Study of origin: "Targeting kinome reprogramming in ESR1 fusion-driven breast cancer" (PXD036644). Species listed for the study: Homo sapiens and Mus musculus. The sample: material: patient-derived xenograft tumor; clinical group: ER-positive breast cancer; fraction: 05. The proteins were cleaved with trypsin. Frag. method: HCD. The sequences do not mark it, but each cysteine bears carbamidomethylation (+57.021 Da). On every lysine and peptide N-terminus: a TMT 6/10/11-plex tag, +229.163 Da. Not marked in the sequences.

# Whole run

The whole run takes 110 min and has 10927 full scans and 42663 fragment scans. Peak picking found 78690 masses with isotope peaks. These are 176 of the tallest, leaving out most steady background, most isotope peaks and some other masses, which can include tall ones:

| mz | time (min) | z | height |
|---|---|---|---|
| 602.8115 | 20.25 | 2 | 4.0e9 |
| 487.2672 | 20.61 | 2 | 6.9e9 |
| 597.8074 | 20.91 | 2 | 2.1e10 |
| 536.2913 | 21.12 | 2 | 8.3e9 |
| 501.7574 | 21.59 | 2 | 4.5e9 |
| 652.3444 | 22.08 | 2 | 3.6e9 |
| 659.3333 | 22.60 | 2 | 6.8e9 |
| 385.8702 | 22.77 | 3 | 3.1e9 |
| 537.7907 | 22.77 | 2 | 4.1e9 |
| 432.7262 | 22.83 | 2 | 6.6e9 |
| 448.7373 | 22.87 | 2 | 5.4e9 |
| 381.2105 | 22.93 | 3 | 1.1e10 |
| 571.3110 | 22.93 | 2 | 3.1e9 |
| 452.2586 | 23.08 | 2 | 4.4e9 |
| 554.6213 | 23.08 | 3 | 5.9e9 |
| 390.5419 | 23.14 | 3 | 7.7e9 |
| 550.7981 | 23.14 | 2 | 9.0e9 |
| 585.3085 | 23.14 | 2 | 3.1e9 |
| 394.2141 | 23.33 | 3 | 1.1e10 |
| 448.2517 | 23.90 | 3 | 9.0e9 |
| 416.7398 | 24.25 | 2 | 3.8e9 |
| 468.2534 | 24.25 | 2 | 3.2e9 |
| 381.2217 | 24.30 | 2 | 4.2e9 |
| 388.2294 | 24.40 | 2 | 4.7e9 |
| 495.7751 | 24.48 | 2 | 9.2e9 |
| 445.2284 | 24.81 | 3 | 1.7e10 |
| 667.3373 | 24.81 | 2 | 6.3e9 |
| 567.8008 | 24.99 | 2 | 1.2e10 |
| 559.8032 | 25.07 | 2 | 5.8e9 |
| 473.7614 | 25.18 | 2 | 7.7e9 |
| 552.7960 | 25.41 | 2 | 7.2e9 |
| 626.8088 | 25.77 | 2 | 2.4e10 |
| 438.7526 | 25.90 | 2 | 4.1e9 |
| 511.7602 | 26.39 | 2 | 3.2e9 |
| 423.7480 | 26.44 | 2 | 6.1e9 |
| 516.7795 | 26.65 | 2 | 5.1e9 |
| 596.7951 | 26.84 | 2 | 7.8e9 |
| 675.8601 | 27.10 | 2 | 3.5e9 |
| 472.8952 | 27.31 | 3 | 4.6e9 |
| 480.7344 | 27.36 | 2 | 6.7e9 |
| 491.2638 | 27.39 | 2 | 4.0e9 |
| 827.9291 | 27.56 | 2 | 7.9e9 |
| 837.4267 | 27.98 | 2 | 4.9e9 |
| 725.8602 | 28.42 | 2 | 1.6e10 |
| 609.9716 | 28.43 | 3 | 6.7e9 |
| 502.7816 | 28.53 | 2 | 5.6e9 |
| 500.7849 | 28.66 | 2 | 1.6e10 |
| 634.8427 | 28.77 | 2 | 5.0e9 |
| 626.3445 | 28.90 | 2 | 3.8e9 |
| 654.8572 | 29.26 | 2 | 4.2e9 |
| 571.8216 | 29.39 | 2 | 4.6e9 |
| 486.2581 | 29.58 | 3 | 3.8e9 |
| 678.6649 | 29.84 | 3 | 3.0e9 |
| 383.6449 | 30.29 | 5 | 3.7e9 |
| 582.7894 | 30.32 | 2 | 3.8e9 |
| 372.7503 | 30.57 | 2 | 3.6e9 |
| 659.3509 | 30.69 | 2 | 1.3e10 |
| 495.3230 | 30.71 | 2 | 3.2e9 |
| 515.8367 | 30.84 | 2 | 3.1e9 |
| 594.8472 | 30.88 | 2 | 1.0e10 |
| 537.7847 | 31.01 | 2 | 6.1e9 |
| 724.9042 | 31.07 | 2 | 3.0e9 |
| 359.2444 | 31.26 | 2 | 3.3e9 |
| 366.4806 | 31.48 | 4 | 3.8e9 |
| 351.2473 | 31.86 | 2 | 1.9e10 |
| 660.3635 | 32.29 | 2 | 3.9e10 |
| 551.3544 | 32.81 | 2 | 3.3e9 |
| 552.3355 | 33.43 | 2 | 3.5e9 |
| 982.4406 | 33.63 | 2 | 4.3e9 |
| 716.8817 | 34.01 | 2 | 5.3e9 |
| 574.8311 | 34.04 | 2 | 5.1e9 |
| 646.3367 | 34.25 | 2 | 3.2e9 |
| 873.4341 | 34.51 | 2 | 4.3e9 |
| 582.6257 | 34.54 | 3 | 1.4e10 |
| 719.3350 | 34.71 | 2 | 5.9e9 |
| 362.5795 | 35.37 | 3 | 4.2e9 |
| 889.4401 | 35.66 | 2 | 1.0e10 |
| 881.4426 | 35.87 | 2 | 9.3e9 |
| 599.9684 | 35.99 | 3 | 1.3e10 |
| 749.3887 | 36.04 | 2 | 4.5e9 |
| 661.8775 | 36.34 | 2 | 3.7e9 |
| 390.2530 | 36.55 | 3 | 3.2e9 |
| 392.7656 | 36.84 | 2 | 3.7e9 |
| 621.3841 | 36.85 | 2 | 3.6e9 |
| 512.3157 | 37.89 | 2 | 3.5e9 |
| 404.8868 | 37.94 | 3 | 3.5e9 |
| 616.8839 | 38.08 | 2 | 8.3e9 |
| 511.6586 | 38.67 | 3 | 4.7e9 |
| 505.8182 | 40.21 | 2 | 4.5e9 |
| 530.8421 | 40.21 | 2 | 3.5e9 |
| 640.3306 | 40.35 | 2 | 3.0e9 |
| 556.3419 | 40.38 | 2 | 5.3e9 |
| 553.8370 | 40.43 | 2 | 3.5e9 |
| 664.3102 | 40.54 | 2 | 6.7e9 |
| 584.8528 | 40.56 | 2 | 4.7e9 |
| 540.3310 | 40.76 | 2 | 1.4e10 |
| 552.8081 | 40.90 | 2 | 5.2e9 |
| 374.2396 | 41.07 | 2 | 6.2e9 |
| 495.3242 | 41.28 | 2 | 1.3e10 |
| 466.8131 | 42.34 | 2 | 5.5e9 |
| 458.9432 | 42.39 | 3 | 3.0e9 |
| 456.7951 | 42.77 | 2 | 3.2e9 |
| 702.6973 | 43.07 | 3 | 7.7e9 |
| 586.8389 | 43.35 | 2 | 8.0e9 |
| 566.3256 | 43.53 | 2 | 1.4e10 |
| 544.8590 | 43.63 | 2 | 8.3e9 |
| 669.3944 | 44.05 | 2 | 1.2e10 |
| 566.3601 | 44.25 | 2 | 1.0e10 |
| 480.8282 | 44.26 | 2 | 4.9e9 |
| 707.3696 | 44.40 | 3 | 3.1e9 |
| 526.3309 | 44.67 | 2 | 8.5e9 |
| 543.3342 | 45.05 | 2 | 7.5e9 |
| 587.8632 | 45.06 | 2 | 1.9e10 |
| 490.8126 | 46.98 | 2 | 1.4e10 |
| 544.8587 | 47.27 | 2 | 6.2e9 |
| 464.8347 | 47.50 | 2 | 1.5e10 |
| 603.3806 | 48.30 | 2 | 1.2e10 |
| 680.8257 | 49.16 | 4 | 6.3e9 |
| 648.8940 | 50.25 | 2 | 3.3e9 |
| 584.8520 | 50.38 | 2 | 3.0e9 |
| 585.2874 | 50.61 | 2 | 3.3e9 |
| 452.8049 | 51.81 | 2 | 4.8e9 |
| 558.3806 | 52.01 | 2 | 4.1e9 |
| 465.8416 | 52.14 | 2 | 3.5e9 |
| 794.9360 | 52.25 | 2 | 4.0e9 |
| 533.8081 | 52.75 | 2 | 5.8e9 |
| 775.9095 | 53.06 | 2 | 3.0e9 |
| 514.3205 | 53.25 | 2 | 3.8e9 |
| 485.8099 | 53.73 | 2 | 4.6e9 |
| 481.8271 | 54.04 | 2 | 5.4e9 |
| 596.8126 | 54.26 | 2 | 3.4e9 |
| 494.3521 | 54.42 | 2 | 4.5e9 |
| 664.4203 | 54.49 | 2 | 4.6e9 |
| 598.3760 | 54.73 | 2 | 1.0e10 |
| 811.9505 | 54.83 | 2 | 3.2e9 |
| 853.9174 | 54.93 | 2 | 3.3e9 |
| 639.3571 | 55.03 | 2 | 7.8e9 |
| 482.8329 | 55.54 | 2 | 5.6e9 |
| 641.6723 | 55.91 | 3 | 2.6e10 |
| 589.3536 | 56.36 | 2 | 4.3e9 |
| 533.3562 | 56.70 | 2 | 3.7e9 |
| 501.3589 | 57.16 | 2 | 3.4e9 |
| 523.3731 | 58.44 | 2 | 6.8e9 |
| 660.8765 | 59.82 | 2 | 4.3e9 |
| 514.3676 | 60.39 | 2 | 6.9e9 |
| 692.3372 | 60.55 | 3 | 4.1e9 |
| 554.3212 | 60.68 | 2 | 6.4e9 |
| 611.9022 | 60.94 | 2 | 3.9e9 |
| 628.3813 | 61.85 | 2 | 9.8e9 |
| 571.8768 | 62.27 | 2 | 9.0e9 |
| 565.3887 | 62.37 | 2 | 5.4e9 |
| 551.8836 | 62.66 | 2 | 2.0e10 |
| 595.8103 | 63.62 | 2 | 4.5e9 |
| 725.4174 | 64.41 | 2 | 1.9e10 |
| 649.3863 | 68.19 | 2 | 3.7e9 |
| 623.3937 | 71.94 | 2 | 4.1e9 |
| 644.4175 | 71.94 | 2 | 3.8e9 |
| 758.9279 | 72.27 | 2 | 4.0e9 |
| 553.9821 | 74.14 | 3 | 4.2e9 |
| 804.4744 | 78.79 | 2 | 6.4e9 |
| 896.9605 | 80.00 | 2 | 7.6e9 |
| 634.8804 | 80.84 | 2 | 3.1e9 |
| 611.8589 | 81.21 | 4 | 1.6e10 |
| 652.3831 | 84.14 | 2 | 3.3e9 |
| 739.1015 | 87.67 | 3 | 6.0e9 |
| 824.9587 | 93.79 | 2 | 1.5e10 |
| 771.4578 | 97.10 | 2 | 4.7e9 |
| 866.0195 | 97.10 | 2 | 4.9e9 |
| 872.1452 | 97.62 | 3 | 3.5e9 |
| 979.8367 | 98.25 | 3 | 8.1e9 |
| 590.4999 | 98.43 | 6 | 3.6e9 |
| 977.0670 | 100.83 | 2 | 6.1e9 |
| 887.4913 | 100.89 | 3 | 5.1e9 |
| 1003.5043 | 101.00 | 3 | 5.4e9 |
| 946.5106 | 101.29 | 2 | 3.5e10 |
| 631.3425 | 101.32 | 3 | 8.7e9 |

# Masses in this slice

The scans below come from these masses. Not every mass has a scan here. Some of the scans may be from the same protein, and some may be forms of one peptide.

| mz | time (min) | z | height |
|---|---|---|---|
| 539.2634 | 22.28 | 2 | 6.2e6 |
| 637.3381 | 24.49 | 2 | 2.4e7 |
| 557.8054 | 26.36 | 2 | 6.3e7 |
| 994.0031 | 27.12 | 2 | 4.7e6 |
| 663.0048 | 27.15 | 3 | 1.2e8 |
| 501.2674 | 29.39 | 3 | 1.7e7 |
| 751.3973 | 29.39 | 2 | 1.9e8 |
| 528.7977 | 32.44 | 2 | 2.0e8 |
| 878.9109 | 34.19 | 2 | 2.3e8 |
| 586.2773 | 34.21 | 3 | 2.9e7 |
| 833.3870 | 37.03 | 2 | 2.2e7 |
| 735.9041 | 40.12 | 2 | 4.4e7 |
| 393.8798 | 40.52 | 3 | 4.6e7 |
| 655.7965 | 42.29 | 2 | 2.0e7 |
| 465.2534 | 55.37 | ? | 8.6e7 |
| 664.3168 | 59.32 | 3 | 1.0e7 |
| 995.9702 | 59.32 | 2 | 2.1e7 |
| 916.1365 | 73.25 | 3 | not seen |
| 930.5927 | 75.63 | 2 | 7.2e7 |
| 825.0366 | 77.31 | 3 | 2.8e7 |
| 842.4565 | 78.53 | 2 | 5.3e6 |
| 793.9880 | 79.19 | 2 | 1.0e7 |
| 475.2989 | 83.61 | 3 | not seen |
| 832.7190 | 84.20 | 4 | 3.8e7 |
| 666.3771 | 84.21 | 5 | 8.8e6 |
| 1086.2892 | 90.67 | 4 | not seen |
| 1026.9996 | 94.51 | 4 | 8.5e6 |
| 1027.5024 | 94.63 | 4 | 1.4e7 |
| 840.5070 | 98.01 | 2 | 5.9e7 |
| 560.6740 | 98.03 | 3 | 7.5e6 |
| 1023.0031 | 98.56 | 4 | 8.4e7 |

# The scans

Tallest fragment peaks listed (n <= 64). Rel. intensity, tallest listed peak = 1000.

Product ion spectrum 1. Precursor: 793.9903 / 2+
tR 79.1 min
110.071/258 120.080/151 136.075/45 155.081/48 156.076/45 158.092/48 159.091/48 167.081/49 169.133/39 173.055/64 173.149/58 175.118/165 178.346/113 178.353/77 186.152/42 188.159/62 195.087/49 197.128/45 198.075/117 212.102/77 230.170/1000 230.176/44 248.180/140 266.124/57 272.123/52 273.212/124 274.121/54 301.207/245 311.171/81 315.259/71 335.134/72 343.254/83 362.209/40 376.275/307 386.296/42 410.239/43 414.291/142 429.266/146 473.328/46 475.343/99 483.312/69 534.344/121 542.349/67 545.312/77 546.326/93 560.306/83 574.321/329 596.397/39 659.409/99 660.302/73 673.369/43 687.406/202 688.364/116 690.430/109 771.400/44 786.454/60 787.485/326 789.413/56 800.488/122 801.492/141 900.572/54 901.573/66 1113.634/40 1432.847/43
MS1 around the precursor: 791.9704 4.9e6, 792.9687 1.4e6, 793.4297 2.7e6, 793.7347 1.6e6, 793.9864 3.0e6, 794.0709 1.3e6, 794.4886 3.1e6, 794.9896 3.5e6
Assignment: ALCILPGVGTK (near certain)
Assignments:
376.28 y1
534.34 y3
690.43 y5
787.49 y6
900.57 y7
301.21 b1
414.29 b2
574.32 b3
687.41 b4
800.49 b5
273.21 a1
386.30 a2
546.33 a3
659.41 a4
311.17 internal PGVG
230.17 whole tag

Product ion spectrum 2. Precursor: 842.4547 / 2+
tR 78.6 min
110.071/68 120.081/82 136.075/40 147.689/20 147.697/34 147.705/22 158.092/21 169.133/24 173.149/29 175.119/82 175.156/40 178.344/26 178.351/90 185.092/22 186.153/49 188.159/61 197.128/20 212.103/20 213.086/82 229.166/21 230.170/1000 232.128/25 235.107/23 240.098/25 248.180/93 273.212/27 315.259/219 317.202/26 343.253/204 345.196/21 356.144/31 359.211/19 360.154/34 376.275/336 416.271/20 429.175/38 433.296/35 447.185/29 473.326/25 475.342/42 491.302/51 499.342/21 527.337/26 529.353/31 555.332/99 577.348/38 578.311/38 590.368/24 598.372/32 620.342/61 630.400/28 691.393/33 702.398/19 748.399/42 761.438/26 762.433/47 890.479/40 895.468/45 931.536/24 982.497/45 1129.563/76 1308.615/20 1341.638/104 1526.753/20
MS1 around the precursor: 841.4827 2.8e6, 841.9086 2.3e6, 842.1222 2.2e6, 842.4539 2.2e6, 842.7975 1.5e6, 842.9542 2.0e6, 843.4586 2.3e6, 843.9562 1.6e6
Assignment: LPDFSFQEDK (near certain)
Assignments:
376.28 y1
491.30 y2
620.34 y3
748.40 y4
895.47 y5
982.50 y6
1129.56 y7
1341.64 y9
343.25 b1
555.33 b3
702.40 b4
1308.62 b9
315.26 a1
527.34 a3
360.15 internal PDF
447.19 internal PDFS
120.08 imm. F
230.17 whole tag

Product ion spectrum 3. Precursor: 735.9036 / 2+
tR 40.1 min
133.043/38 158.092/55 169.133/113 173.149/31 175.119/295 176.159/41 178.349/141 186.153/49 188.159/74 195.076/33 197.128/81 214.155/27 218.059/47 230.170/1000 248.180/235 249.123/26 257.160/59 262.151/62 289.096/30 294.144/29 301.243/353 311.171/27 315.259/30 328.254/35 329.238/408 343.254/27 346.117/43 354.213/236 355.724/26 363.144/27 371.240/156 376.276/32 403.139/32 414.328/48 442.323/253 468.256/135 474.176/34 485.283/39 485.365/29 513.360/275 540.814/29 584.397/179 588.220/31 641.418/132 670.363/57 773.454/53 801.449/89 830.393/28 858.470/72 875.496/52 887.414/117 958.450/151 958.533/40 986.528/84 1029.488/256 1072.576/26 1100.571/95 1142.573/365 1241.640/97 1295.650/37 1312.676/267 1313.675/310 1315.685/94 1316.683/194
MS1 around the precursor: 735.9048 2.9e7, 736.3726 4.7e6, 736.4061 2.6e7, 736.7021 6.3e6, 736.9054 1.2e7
Assignment: VLAAGCGQNPVR (near certain)
Assignments:
175.12 y1
371.24 y3
485.28 y4
670.36 y6
830.39 y7
887.41 y8
958.45 y9
1029.49 y10
1142.57 y11
329.24 b1
442.32 b2
513.36 b3
584.40 b4
641.42 b5
801.45 b6
858.47 b7
986.53 b8
1100.57 b9
158.09 y1-NH3
257.16 y2-NH3
354.21 y3-NH3
468.26 y4-NH3
301.24 a1
414.33 a2
485.37 a3
773.45 a6
958.53 a8
1072.58 a9
169.13 internal PV-CO
197.13 internal PV
218.06 internal GC
289.10 internal AGC
311.17 internal NPV
346.12 internal CGQ
403.14 internal GCGQ
133.04 imm. C(cam)
230.17 whole tag

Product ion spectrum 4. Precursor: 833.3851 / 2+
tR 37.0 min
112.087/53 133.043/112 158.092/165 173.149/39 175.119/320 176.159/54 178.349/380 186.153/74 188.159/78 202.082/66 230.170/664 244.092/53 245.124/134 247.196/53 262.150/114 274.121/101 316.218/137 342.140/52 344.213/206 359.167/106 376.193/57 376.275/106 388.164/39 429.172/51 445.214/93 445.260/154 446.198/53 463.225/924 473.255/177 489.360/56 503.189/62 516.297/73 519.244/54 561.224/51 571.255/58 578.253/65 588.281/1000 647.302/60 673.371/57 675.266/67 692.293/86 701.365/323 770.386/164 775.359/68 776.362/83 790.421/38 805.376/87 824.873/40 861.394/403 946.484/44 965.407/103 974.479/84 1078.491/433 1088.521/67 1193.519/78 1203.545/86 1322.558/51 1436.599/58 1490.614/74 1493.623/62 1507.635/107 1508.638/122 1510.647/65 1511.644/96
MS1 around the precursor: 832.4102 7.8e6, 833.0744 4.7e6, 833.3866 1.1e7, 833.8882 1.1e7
Assignment: NEDLCLNDSNSR (near certain)
Assignments:
175.12 y1
262.15 y2
376.19 y3
463.23 y4
578.25 y5
692.29 y6
805.38 y7
965.41 y8
1078.49 y9
1193.52 y10
1322.56 y11
344.21 b1
473.26 b2
588.28 b3
701.37 b4
861.39 b5
974.48 b6
1088.52 b7
1203.55 b8
158.09 y1-NH3
245.12 y2-NH3
359.17 y3-NH3
445.21 y4-H2O
446.20 y4-NH3
561.22 y5-NH3
675.27 y6-NH3
571.26 b3-NH3
316.22 a1
445.26 a2
673.37 a4
946.48 a6
824.87 precursor-NH3^2
202.08 internal SN
274.12 internal LC
388.16 internal CLN
503.19 internal CLND
112.09 imm. R-NH3
133.04 imm. C(cam)
230.17 whole tag

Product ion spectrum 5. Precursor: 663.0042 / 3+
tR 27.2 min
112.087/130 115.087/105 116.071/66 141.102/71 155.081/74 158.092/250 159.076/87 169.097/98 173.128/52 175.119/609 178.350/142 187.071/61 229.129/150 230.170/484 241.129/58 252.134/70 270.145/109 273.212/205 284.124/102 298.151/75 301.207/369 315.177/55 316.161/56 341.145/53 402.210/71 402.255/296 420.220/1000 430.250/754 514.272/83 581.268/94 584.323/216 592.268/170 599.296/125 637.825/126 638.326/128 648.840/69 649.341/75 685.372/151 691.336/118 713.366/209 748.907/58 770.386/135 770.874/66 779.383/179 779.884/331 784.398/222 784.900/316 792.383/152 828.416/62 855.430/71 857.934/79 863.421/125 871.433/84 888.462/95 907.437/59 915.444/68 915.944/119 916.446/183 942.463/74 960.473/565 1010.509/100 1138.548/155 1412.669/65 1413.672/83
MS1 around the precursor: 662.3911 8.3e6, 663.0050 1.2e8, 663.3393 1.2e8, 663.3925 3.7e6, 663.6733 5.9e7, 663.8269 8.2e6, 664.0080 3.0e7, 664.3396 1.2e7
Assignment: AEPGEGTRPATVGDSSAR (near certain)
Assignments:
175.12 y1
420.22 y4
592.27 y6
691.34 y7
792.38 y8
863.42 y9
960.47 y10
637.83 y13^2
779.38 y16^2
301.21 b1
430.25 b2
584.32 b4
713.37 b5
770.39 b6
871.43 b7
514.27 b8^2
648.84 b11^2
784.40 b14^2
158.09 y1-NH3
229.13 y2-NH3
315.18 y3-H2O
316.16 y3-NH3
402.21 y4-H2O
942.46 y10-H2O
770.87 y16-NH3^2
1010.51 b8-NH3
273.21 a1
402.26 a2
685.37 a5
141.10 internal PA-CO
155.08 internal PG
159.08 internal GT
169.10 internal PA
187.07 internal GE
252.13 internal PAT-H2O
270.15 internal PAT
284.12 internal EPG
341.15 internal PGEG
112.09 imm. R-NH3
230.17 whole tag
638.33 y13^2 isotope
649.34 b11^2 isotope
779.88 y16^2 isotope
784.90 b14^2 isotope

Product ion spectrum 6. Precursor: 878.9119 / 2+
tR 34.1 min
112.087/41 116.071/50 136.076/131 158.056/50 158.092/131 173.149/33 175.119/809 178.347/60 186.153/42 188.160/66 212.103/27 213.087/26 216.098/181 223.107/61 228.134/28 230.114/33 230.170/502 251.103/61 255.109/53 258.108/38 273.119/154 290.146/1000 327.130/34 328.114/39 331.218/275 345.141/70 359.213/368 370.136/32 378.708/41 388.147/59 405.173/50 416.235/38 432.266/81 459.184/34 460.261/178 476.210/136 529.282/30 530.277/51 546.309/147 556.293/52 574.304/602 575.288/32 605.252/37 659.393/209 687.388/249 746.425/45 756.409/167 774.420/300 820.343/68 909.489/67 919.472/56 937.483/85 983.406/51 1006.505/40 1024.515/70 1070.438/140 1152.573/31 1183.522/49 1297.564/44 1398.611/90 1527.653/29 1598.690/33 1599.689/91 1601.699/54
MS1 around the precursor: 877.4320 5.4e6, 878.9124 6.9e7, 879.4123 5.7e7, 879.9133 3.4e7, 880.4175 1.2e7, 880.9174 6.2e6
Assignment: ETNISYSQEADDR (near certain)
Assignments:
175.12 y1
290.15 y2
405.17 y3
476.21 y4
605.25 y5
820.34 y7
983.41 y8
1070.44 y9
1183.52 y10
1297.56 y11
1398.61 y12
359.21 b1
460.26 b2
574.30 b3
687.39 b4
774.42 b5
937.48 b6
1024.52 b7
1152.57 b8
158.09 y1-NH3
273.12 y2-NH3
388.15 y3-NH3
459.18 y4-NH3
556.29 b3-H2O
756.41 b5-H2O
919.47 b6-H2O
1006.51 b7-H2O
331.22 a1
432.27 a2
546.31 a3
659.39 a4
746.43 a5
909.49 a6
216.10 internal TN
223.11 internal SY-CO
228.13 internal NI
230.11 internal QE-CO
251.10 internal SY
258.11 internal QE
327.13 internal SQE-H2O
345.14 internal SQE
112.09 imm. R-NH3
136.08 imm. Y
230.17 whole tag

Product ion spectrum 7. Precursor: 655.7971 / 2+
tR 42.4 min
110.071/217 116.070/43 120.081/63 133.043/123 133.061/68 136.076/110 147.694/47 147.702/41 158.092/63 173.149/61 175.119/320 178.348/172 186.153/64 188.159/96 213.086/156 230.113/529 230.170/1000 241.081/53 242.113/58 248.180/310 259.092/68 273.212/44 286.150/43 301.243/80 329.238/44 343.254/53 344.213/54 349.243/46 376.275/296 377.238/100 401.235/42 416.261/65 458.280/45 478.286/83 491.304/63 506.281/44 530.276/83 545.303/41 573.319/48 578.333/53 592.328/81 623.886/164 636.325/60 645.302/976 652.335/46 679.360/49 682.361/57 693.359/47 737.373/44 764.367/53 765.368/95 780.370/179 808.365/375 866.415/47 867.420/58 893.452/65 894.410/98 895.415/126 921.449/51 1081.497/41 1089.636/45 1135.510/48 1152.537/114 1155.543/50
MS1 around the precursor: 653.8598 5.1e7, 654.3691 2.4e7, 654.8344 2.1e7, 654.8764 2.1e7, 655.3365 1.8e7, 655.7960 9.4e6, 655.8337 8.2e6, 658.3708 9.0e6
Assignment: NGEDYICPN (near certain)
Assignments:
133.06 y1
230.11 y2
344.21 b1
401.24 b2
530.28 b3
645.30 b4
808.37 b5
921.45 b6
213.09 y2-NH3
780.37 a5
893.45 a6
133.04 imm. C(cam)
136.08 imm. Y
230.17 whole tag

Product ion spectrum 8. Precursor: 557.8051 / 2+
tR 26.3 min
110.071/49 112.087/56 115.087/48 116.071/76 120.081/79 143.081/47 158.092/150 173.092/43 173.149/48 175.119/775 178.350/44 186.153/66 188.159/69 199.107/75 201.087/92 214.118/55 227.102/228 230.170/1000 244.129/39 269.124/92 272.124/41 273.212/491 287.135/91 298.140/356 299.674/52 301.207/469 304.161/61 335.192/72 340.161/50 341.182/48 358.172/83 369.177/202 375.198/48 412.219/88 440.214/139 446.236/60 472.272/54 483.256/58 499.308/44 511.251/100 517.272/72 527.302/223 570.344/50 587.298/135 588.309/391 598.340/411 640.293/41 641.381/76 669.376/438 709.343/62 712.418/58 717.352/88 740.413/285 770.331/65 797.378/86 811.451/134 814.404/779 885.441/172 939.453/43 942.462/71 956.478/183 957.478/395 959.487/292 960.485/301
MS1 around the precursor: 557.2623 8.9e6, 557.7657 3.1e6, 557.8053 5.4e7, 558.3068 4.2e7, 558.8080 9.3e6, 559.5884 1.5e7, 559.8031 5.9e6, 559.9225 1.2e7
Assignment: APEAAAAER (near certain)
Assignments:
175.12 y1
304.16 y2
375.20 y3
446.24 y4
517.27 y5
588.31 y6
717.35 y7
814.40 y8
301.21 b1
527.30 b3
598.34 b4
669.38 b5
740.41 b6
811.45 b7
158.09 y1-NH3
287.14 y2-NH3
358.17 y3-NH3
797.38 y8-NH3
273.21 a1
499.31 a3
570.34 a4
641.38 a5
712.42 a6
115.09 internal AA-CO
143.08 internal AA
173.09 internal EA-CO
199.11 internal PE-CO
201.09 internal EA
214.12 internal AAA
227.10 internal PE
272.12 internal EAA
298.14 internal PEA
369.18 internal PEAA
440.21 internal PEAAA
511.25 internal PEAAAA
112.09 imm. R-NH3
230.17 whole tag

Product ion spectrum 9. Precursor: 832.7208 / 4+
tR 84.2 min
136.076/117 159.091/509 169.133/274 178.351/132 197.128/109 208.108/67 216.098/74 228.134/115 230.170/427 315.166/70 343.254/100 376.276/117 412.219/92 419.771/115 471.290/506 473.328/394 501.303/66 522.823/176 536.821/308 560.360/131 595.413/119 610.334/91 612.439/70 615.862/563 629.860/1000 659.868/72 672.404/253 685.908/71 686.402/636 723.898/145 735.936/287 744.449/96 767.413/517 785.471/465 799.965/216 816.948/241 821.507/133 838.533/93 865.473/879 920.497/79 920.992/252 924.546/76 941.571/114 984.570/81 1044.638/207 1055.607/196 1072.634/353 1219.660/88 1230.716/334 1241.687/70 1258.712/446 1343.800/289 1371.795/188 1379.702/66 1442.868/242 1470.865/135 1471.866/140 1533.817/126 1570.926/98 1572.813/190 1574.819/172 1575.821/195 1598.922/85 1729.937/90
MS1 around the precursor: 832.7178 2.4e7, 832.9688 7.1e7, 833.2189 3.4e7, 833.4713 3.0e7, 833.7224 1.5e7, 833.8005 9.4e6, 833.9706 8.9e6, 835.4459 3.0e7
Assignment: LIRPEYAWIVQPVSGAVYDRPGASPK (near certain)
Assignments:
376.28 y1
473.33 y2
560.36 y3
785.47 y6
941.57 y7
471.29 y7^2
1219.66 y9
610.33 y9^2
659.87 y10^2
723.90 y12^2
1533.82 y13
767.41 y13^2
816.95 y14^2
1729.94 y15
865.47 y15^2
343.25 b1
612.44 b3
838.53 b5
419.77 b5^2
501.30 b6^2
1072.63 b7
536.82 b7^2
1258.71 b8
629.86 b8^2
1371.80 b9
686.40 b9^2
1470.87 b10
735.94 b10^2
1598.92 b11
799.97 b11^2
924.55 y7-NH3
920.50 y16-H2O^2
920.99 y16-NH3^2
595.41 b3-NH3
821.51 b5-NH3
984.57 b6-NH3
1055.61 b7-NH3
1241.69 b8-NH3
1044.64 a7
1230.72 a8
1343.80 a9
1442.87 a10
1570.93 a11
169.13 internal PV-CO
197.13 internal PV
216.10 internal SGA
228.13 internal VQ
315.17 internal VSGA
412.22 internal QPVS
136.08 imm. Y
159.09 imm. W
230.17 whole tag
1471.87 b10 isotope

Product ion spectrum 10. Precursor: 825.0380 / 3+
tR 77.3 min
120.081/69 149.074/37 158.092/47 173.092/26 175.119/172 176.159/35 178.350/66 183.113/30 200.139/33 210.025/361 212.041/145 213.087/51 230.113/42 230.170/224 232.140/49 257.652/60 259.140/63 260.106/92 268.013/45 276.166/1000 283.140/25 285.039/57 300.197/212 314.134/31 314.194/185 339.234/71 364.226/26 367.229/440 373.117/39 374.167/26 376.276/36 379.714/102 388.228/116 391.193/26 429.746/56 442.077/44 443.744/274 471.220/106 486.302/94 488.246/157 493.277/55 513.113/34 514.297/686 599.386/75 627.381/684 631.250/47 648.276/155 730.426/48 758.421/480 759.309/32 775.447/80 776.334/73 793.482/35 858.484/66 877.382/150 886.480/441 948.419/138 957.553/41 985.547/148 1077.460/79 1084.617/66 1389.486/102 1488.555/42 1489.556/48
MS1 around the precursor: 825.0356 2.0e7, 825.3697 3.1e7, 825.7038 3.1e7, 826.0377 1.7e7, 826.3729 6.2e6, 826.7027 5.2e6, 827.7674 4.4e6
Assignment: no reliable match

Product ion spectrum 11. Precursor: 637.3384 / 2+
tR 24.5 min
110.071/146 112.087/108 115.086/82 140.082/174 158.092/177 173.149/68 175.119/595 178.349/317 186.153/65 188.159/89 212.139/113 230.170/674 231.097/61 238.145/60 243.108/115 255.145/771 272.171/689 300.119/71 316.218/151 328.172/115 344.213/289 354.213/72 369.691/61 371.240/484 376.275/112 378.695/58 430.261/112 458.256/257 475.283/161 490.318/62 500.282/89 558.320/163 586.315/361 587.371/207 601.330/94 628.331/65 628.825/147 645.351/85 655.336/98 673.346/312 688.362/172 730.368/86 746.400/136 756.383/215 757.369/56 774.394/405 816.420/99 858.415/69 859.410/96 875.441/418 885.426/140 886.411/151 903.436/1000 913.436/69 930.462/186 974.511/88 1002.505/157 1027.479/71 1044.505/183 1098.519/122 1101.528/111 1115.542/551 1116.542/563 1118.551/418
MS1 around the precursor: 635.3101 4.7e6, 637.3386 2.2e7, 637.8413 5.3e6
Assignment: NNQSTEVPR (near certain)
Assignments:
175.12 y1
272.17 y2
371.24 y3
500.28 y4
601.33 y5
688.36 y6
816.42 y7
930.46 y8
344.21 b1
458.26 b2
586.32 b3
673.35 b4
774.39 b5
903.44 b6
1002.51 b7
158.09 y1-NH3
255.15 y2-NH3
354.21 y3-NH3
913.44 y8-NH3
655.34 b4-H2O
756.38 b5-H2O
757.37 b5-NH3
885.43 b6-H2O
886.41 b6-NH3
316.22 a1
430.26 a2
558.32 a3
645.35 a4
746.40 a5
875.44 a6
974.51 a7
628.33 precursor-H2O^2
628.83 precursor-NH3^2
231.10 internal TE
243.11 internal NQ
112.09 imm. R-NH3
230.17 whole tag

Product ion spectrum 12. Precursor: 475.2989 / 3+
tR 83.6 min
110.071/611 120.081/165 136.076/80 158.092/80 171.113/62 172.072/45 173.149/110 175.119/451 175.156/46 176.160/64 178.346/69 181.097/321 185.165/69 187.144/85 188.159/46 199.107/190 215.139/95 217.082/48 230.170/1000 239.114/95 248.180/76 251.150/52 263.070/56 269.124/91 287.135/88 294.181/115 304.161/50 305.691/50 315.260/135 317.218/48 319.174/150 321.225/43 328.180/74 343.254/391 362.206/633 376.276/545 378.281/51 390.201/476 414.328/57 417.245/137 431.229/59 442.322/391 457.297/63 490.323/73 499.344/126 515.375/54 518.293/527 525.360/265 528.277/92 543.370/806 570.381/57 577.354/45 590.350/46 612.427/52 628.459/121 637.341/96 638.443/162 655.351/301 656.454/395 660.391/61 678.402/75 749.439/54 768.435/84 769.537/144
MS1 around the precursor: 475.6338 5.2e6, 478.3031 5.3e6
Assignment: LVTLLHTLER (near certain)
Assignments:
175.12 y1
304.16 y2
417.25 y3
518.29 y4
655.35 y5
328.18 y5^2
768.44 y6
343.25 b1
442.32 b2
543.37 b3
656.45 b4
769.54 b5
158.09 y1-NH3
287.14 y2-NH3
637.34 y5-H2O
319.17 y5-H2O^2
525.36 b3-H2O
638.44 b4-H2O
315.26 a1
414.33 a2
515.38 a3
628.46 a4
187.14 internal TL-CO
215.14 internal TL
239.11 internal HT
251.15 internal LH
110.07 imm. H
230.17 whole tag

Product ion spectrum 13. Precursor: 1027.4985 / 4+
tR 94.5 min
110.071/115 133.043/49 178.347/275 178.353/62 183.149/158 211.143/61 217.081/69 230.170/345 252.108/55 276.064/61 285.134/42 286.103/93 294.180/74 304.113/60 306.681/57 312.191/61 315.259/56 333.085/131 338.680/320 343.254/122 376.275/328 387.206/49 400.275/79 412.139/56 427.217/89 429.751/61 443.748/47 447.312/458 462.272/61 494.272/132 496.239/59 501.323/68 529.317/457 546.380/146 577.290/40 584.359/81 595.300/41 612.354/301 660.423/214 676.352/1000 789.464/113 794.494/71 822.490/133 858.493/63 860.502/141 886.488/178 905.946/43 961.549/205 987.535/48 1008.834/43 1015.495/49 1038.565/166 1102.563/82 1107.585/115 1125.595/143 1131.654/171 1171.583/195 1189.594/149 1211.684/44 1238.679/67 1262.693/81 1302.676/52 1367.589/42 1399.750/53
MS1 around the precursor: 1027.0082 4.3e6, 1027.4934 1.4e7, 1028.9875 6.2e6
Assignment: IGEM(ox)PLTDSILCDGLTDAFHNCHMGITAENVAK picked at isotope +2 (toss-up); IGEM(ox)PLTDSILCDGLTDAFHN(deam)CHMGITAENVAK picked at isotope +1 (toss-up)
The 1 Da shift has two readings: isotope or deamidation.
Assignments (top candidate):
376.28 y1
447.31 y2
546.38 y3
660.42 y4
789.46 y5
860.50 y6
961.55 y7
1131.65 y9
1262.69 y10
1399.75 y11
905.95 y14^2
343.25 b1
400.28 b2
529.32 b3
676.35 b4
886.49 b6
987.54 b7
1102.56 b8
1189.59 b9
1302.68 b10
612.35 b4-CH4SO
822.49 b6-CH4SO
1038.57 b8-CH4SO
1125.60 b9-CH4SO
1171.58 b9-H2O
1238.68 b10-CH4SO
315.26 a1
501.32 a3
858.49 a6
183.15 internal PL-CO
211.14 internal PL
217.08 internal TD
252.11 internal HN
276.06 internal CD
285.13 internal FH
286.10 internal TDS-H2O
294.18 internal PLT-H2O
304.11 internal TDS
312.19 internal PLT
333.09 internal CDG
387.21 internal ILC
412.14 internal HNC
427.22 internal PLTD
110.07 imm. H
133.04 imm. C(cam)
230.17 whole tag

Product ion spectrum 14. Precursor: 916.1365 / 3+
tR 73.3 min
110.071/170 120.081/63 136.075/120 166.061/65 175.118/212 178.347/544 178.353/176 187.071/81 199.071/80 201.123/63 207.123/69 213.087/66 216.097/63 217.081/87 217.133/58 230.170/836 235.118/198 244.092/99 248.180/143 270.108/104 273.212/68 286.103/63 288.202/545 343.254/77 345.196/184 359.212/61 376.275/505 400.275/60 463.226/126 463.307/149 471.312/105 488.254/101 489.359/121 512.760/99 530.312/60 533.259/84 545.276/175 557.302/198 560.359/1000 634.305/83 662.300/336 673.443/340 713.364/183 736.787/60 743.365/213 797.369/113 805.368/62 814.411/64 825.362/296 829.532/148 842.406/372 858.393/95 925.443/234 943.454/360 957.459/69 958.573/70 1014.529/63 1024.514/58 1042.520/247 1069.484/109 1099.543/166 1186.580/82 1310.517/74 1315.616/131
Assignment: EEGPAETVGSEASDTVEGVLPSK (near certain)
Assignments:
376.28 y1
463.31 y2
560.36 y3
673.44 y4
829.53 y6
958.57 y7
359.21 b1
488.25 b2
545.28 b3
713.36 b5
842.41 b6
943.45 b7
1042.52 b8
1099.54 b9
1186.58 b10
1315.62 b11
925.44 b7-H2O
1024.51 b8-H2O
814.41 a6
1014.53 a8
230.17 whole tag

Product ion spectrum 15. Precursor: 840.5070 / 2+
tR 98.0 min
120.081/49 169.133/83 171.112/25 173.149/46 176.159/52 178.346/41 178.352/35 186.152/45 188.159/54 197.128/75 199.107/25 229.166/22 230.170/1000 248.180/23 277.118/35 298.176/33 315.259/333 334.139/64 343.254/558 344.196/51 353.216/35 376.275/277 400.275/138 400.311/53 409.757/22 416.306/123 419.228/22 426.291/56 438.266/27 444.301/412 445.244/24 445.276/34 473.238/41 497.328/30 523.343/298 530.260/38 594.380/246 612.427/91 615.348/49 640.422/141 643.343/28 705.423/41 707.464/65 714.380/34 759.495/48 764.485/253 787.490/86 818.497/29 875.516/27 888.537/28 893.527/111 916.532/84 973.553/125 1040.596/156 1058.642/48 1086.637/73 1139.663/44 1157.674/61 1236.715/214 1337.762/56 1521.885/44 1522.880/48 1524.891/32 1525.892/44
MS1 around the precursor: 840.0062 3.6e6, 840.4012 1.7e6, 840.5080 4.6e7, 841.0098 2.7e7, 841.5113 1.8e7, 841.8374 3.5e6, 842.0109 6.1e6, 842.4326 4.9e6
Assignment: LTPVFEGLAFK (near certain)
Assignments:
376.28 y1
523.34 y2
594.38 y3
707.46 y4
764.49 y5
893.53 y6
1040.60 y7
1139.66 y8
1236.72 y9
1337.76 y10
343.25 b1
444.30 b2
640.42 b4
787.49 b5
916.53 b6
973.55 b7
1086.64 b8
1157.67 b9
875.52 y6-H2O
438.27 y6-H2O^2
426.29 b2-H2O
315.26 a1
416.31 a2
612.43 a4
759.50 a5
888.54 a6
1058.64 a8
169.13 internal PV-CO
171.11 internal GL
197.13 internal PV
199.11 internal TP
277.12 internal FE
298.18 internal TPV
334.14 internal FEG
344.20 internal PVF
445.24 internal TPVF
473.24 internal PVFE
530.26 internal PVFEG
643.34 internal PVFEGL
120.08 imm. F
230.17 whole tag

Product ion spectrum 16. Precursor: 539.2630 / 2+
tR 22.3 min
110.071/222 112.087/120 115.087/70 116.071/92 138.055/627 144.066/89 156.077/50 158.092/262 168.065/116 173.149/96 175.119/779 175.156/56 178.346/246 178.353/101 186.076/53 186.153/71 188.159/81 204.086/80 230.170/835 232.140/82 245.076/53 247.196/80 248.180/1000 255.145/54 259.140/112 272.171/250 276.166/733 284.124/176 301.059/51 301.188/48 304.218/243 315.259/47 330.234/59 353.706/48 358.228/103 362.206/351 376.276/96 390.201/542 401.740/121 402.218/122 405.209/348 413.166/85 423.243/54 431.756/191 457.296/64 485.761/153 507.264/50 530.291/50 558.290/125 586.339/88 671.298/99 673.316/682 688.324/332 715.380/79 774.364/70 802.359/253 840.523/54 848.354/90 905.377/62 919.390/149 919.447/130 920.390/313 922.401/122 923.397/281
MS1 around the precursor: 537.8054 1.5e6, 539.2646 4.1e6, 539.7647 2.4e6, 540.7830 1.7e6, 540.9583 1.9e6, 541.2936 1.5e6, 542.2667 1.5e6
Assignment: CPADETR (very likely)
Assignments:
175.12 y1
276.17 y2
405.21 y3
688.32 y6
390.20 b1
558.29 b3
673.32 b4
802.36 b5
158.09 y1-NH3
259.14 y2-NH3
671.30 y6-NH3
362.21 a1
530.29 a3
774.36 a5
284.12 internal PAD
413.17 internal PADE
112.09 imm. R-NH3
230.17 whole tag

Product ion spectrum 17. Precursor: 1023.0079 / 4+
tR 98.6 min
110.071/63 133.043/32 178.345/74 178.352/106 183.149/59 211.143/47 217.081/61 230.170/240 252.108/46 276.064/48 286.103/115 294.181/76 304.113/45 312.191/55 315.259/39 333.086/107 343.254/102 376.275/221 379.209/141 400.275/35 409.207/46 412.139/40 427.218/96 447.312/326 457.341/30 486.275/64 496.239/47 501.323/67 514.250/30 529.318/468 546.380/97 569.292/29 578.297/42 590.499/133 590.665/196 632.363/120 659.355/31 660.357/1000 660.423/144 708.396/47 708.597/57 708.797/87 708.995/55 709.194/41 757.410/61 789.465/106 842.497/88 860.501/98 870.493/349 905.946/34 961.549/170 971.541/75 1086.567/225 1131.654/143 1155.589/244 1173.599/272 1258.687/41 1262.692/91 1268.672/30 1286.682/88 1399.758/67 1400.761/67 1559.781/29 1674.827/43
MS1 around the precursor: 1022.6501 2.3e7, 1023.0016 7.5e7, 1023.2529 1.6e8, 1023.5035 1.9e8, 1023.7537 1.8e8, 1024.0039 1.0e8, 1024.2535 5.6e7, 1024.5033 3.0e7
Assignment: IGEMPLTDSILCDGLTDAFHNCHMGITAENVAK (very likely)
Assignments:
376.28 y1
447.31 y2
546.38 y3
660.42 y4
789.47 y5
860.50 y6
961.55 y7
1131.65 y9
1262.69 y10
905.95 y14^2
343.25 b1
400.28 b2
529.32 b3
660.36 b4
757.41 b5
870.49 b6
971.54 b7
1086.57 b8
1173.60 b9
1286.68 b10
1399.76 b11
1674.83 b13
842.50 y6-H2O
1155.59 b9-H2O
1268.67 b10-H2O
315.26 a1
501.32 a3
632.36 a4
1258.69 a10
183.15 internal PL-CO
211.14 internal PL
217.08 internal TD
252.11 internal HN
276.06 internal CD
286.10 internal TDS-H2O
294.18 internal PLT-H2O
304.11 internal TDS
312.19 internal PLT
333.09 internal CDG
412.14 internal HNC
427.22 internal PLTD
514.25 internal PLTDS
110.07 imm. H
133.04 imm. C(cam)
230.17 whole tag
1400.76 b11 isotope

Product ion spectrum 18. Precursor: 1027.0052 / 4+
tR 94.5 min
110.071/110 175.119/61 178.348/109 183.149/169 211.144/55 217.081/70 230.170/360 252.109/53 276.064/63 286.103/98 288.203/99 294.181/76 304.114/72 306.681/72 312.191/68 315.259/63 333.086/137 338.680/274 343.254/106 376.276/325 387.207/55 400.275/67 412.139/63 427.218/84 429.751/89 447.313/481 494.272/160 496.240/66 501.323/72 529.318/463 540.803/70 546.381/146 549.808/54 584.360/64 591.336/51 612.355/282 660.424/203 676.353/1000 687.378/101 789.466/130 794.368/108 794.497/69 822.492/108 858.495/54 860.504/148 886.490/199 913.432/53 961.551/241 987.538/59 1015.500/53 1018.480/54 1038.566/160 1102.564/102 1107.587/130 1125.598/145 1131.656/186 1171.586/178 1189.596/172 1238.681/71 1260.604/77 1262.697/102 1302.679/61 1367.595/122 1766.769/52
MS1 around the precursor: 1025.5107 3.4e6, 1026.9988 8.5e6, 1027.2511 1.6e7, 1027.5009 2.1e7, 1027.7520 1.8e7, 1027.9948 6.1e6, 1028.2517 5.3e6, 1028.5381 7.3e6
Against scan 17, this peptide measures about 15.99 Da heavier. The peaks in common include that scan's y2, y3, y4, y5, y6, y7, y9 and y10. Moved by the same mass: that scan's b4 to 676.35, b6 to 886.49, b7 to 987.54, b8 to 1102.56, b9 to 1189.60.
Assignment: IGEM(ox)PLTDSILCDGLTDAFHNCHMGITAENVAK (near certain)
Assignments:
376.28 y1
447.31 y2
546.38 y3
660.42 y4
789.47 y5
860.50 y6
961.55 y7
1131.66 y9
1262.70 y10
343.25 b1
400.28 b2
529.32 b3
676.35 b4
886.49 b6
987.54 b7
1102.56 b8
1189.60 b9
1302.68 b10
612.36 b4-CH4SO
822.49 b6-CH4SO
1038.57 b8-CH4SO
1125.60 b9-CH4SO
1171.59 b9-H2O
1238.68 b10-CH4SO
315.26 a1
501.32 a3
858.50 a6
183.15 internal PL-CO
211.14 internal PL
217.08 internal TD
252.11 internal HN
276.06 internal CD
286.10 internal TDS-H2O
294.18 internal PLT-H2O
304.11 internal TDS
312.19 internal PLT
333.09 internal CDG
387.21 internal ILC
412.14 internal HNC
427.22 internal PLTD
110.07 imm. H
230.17 whole tag

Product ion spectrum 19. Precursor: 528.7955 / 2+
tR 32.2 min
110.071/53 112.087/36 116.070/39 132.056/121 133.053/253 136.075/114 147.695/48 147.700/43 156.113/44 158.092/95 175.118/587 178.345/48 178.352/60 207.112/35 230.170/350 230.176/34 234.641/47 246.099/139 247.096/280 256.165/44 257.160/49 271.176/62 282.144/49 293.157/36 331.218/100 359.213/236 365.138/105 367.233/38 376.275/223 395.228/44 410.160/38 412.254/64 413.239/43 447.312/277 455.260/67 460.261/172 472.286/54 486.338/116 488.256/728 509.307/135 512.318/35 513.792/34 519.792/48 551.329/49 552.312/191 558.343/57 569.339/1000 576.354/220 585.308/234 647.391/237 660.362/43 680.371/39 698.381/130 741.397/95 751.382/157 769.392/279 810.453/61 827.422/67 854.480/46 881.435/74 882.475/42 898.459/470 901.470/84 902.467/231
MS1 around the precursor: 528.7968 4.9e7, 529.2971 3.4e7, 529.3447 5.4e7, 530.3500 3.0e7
Assignment: EEPPSLR (likely)
Assignments:
175.12 y1
472.29 y4
569.34 y5
698.38 y6
359.21 b1
488.26 b2
585.31 b3
769.39 b5
882.48 b6
158.09 y1-NH3
271.18 y2-NH3
455.26 y4-NH3
551.33 y5-H2O
552.31 y5-NH3
680.37 y6-H2O
751.38 b5-H2O
331.22 a1
460.26 a2
741.40 a5
854.48 a6
519.79 precursor-H2O^2
282.14 internal PPS
395.23 internal PPSL
112.09 imm. R-NH3
230.17 whole tag

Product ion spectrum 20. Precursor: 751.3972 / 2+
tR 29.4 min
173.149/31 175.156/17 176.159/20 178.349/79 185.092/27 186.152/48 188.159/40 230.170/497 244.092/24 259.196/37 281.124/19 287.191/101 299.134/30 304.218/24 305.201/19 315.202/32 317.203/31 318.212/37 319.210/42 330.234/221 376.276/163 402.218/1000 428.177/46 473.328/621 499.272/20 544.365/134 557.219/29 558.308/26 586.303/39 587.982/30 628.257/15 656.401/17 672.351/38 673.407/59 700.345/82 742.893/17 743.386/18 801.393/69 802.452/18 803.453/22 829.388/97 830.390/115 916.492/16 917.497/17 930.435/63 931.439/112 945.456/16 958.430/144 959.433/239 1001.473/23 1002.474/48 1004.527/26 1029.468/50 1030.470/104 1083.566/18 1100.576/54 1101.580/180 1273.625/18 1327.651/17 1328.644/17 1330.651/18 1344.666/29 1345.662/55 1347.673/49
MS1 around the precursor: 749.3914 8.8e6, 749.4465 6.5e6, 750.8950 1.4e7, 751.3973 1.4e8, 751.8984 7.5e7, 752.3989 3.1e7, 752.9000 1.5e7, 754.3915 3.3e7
Assignment: GDPSNEEAPK (near certain)
Assignments:
376.28 y1
473.33 y2
544.37 y3
673.41 y4
802.45 y5
916.49 y6
1100.58 y8
287.19 b1
402.22 b2
499.27 b3
586.30 b4
700.35 b5
829.39 b6
958.43 b7
1029.47 b8
259.20 a1
558.31 a4
672.35 a5
801.39 a6
930.44 a7
1001.47 a8
185.09 internal PS
244.09 internal NE
281.12 internal PSN-H2O
299.13 internal PSN
428.18 internal PSNE
557.22 internal PSNEE
628.26 internal PSNEEA
230.17 whole tag
917.50 y6 isotope

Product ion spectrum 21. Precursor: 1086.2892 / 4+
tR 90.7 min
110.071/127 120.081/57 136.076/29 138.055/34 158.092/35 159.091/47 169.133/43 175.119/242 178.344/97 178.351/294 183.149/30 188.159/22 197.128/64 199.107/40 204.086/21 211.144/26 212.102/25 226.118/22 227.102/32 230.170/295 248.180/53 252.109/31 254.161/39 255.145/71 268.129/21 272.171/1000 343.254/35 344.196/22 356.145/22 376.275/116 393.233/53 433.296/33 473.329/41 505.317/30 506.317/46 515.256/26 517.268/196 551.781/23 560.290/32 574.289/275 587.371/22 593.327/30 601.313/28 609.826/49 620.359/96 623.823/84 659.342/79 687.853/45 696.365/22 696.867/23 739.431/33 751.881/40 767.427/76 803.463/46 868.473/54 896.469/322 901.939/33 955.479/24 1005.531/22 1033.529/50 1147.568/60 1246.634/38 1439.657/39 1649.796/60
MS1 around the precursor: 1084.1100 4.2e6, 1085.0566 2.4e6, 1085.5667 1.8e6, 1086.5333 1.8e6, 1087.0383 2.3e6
Assignment: YINFEHNVAGQWNPVFM(ox)QPLPEEEIVIRDDQDPR picked at isotope +1 (toss-up); YINFEHNVAGQWNP(ox)VFMQPLPEEEIVIRDDQDPR picked at isotope +1 (long shot); YINFEHNVAGQWNPVFMQP(ox)LPEEEIVIRDDQDPR picked at isotope +1 (long shot); YINFEHNVAGQWNPVFMQPLP(ox)EEEIVIRDDQDPR picked at isotope +1 (long shot)
Positional isomers that this scan does not fully resolve.
Assignments (top candidate):
175.12 y1
272.17 y2
515.26 y4
393.23 b1
506.32 b2
620.36 b3
767.43 b4
896.47 b5
1033.53 b6
517.27 b6^2
1147.57 b7
574.29 b7^2
1246.63 b8
623.82 b8^2
659.34 b9^2
687.85 b10^2
751.88 b11^2
901.94 b13^2
158.09 y1-NH3
254.16 y2-H2O
255.15 y2-NH3
739.43 a4
868.47 a5
1005.53 a6
169.13 internal PV-CO
183.15 internal PL-CO
197.13 internal PV
199.11 internal PE-CO
211.14 internal PL
212.10 internal NP
226.12 internal QP
227.10 internal PE
252.11 internal HN
344.20 internal PVF
356.15 internal PEE
110.07 imm. H
120.08 imm. F
136.08 imm. Y
159.09 imm. W
230.17 whole tag

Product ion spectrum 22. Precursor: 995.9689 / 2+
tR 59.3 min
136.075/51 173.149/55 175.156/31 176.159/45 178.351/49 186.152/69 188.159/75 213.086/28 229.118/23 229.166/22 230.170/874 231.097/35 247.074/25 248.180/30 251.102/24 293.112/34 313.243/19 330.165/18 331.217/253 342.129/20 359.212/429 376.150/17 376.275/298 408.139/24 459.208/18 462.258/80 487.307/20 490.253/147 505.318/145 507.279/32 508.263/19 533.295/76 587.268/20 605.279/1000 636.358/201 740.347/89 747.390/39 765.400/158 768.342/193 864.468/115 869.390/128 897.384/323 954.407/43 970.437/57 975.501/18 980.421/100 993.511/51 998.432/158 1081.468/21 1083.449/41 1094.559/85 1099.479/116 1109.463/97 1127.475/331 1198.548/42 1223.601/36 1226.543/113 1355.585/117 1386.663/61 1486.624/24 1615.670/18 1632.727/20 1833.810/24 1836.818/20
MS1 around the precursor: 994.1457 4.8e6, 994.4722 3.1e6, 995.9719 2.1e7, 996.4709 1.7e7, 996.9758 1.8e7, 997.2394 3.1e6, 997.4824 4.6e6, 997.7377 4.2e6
Assignment: EMDYETEVEMEK (near certain)
Assignments:
376.28 y1
505.32 y2
636.36 y3
765.40 y4
864.47 y5
993.51 y6
1094.56 y7
1223.60 y8
1386.66 y9
1632.73 y11
359.21 b1
490.25 b2
605.28 b3
768.34 b4
897.38 b5
998.43 b6
1127.48 b7
1226.54 b8
1355.59 b9
1486.62 b10
1615.67 b11
487.31 y2-H2O
747.39 y4-H2O
975.50 y6-H2O
587.27 b3-H2O
980.42 b6-H2O
1109.46 b7-H2O
331.22 a1
462.26 a2
740.35 a4
869.39 a5
970.44 a6
1099.48 a7
1198.55 a8
213.09 internal ET-H2O
229.12 internal EV
231.10 internal ET
247.07 internal MD
293.11 internal YE
330.17 internal TEV
408.14 internal DYE
459.21 internal ETEV
136.08 imm. Y
230.17 whole tag

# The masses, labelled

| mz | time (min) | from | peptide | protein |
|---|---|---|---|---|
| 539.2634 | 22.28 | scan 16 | CPADETR | AGPS |
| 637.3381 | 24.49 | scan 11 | NNQSTEVPR | Arap1 |
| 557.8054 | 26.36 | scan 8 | APEAAAAER | DIDO1 |
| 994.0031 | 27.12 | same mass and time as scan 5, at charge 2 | AEPGEGTRPATVGDSSAR | DIDO1 |
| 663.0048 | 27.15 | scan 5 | AEPGEGTRPATVGDSSAR | DIDO1 |
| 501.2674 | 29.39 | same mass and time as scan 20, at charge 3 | GDPSNEEAPK | DIDO1 |
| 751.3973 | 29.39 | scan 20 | GDPSNEEAPK | DIDO1 |
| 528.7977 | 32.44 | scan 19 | EEPPSLR (uncertain) | - |
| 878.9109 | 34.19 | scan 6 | ETNISYSQEADDR | AGPS |
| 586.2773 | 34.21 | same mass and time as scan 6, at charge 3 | ETNISYSQEADDR | AGPS |
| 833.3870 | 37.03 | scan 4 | NEDLCLNDSNSR | ZFYVE16 |
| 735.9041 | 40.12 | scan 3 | VLAAGCGQNPVR | ACAT2 |
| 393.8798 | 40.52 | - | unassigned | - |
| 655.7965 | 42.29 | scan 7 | NGEDYICPN | DIDO1 |
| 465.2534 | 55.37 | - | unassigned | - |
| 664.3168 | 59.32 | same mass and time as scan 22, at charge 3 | EMDYETEVEMEK | NUP160 |
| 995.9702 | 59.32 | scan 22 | EMDYETEVEMEK | NUP160 |
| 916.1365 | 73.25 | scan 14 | EEGPAETVGSEASDTVEGVLPSK | DIDO1 |
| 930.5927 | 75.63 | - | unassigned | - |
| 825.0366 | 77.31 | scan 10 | unassigned | - |
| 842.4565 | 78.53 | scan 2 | LPDFSFQEDK | ZFYVE16 |
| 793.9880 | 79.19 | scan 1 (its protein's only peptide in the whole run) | ALCILPGVGTK | OGG1 (rests on one peptide) |
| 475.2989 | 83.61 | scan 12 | LVTLLHTLER | ACAT2 |
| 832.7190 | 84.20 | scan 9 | LIRPEYAWIVQPVSGAVYDRPGASPK | NUP160 |
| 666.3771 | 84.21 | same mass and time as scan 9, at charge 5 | LIRPEYAWIVQPVSGAVYDRPGASPK | NUP160 |
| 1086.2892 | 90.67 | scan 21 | YINFEHNVAGQWNPVFM(ox)QPLPEEEIVIRDDQDPR picked at isotope +1 (site uncertain) | NUP160 |
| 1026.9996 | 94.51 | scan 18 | IGEM(ox)PLTDSILCDGLTDAFHNCHMGITAENVAK | ACAT2 |
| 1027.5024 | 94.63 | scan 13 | IGEM(ox)PLTDSILCDGLTDAFHNCHMGITAENVAK picked at isotope +2 (uncertain) | ACAT2 |
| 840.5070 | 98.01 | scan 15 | LTPVFEGLAFK | NUP160 |
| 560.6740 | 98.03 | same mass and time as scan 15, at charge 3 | LTPVFEGLAFK | NUP160 |
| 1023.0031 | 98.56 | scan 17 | IGEMPLTDSILCDGLTDAFHNCHMGITAENVAK | ACAT2 |

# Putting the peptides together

- Scans 2 and 4: 2 peptides of Zinc finger FYVE domain-containing protein 16 (ZFYVE16, Q7Z3T8). These scans cover residues 309-320 and 326-335 of its 1539 residues.
- Scans 3, 12, 13, 17 and 18: 3 peptides of Acetyl-CoA acetyltransferase, cytosolic (ACAT2, Q9BWD1). These scans cover residues 60-71, 137-169 and 363-372 of its 397 residues.
- Scans 5, 7, 8, 14 and 20: 5 peptides of Death-inducer obliterator 1 (DIDO1, Q9BTC0). These scans cover residues 5-14, 194-216, 310-318, 1413-1421 and 1636-1653 of its 2240 residues.
- Scans 6 and 16: 2 peptides of Alkyldihydroxyacetonephosphate synthase, peroxisomal (AGPS, O00116). These scans cover residues 170-182 and 247-253 of its 658 residues.
- Scans 9, 15, 21 and 22: 4 peptides of Nuclear pore complex protein Nup160 (NUP160, Q12769). These scans cover residues 421-454, 678-689, 1134-1159 and 1239-1249 of its 1436 residues.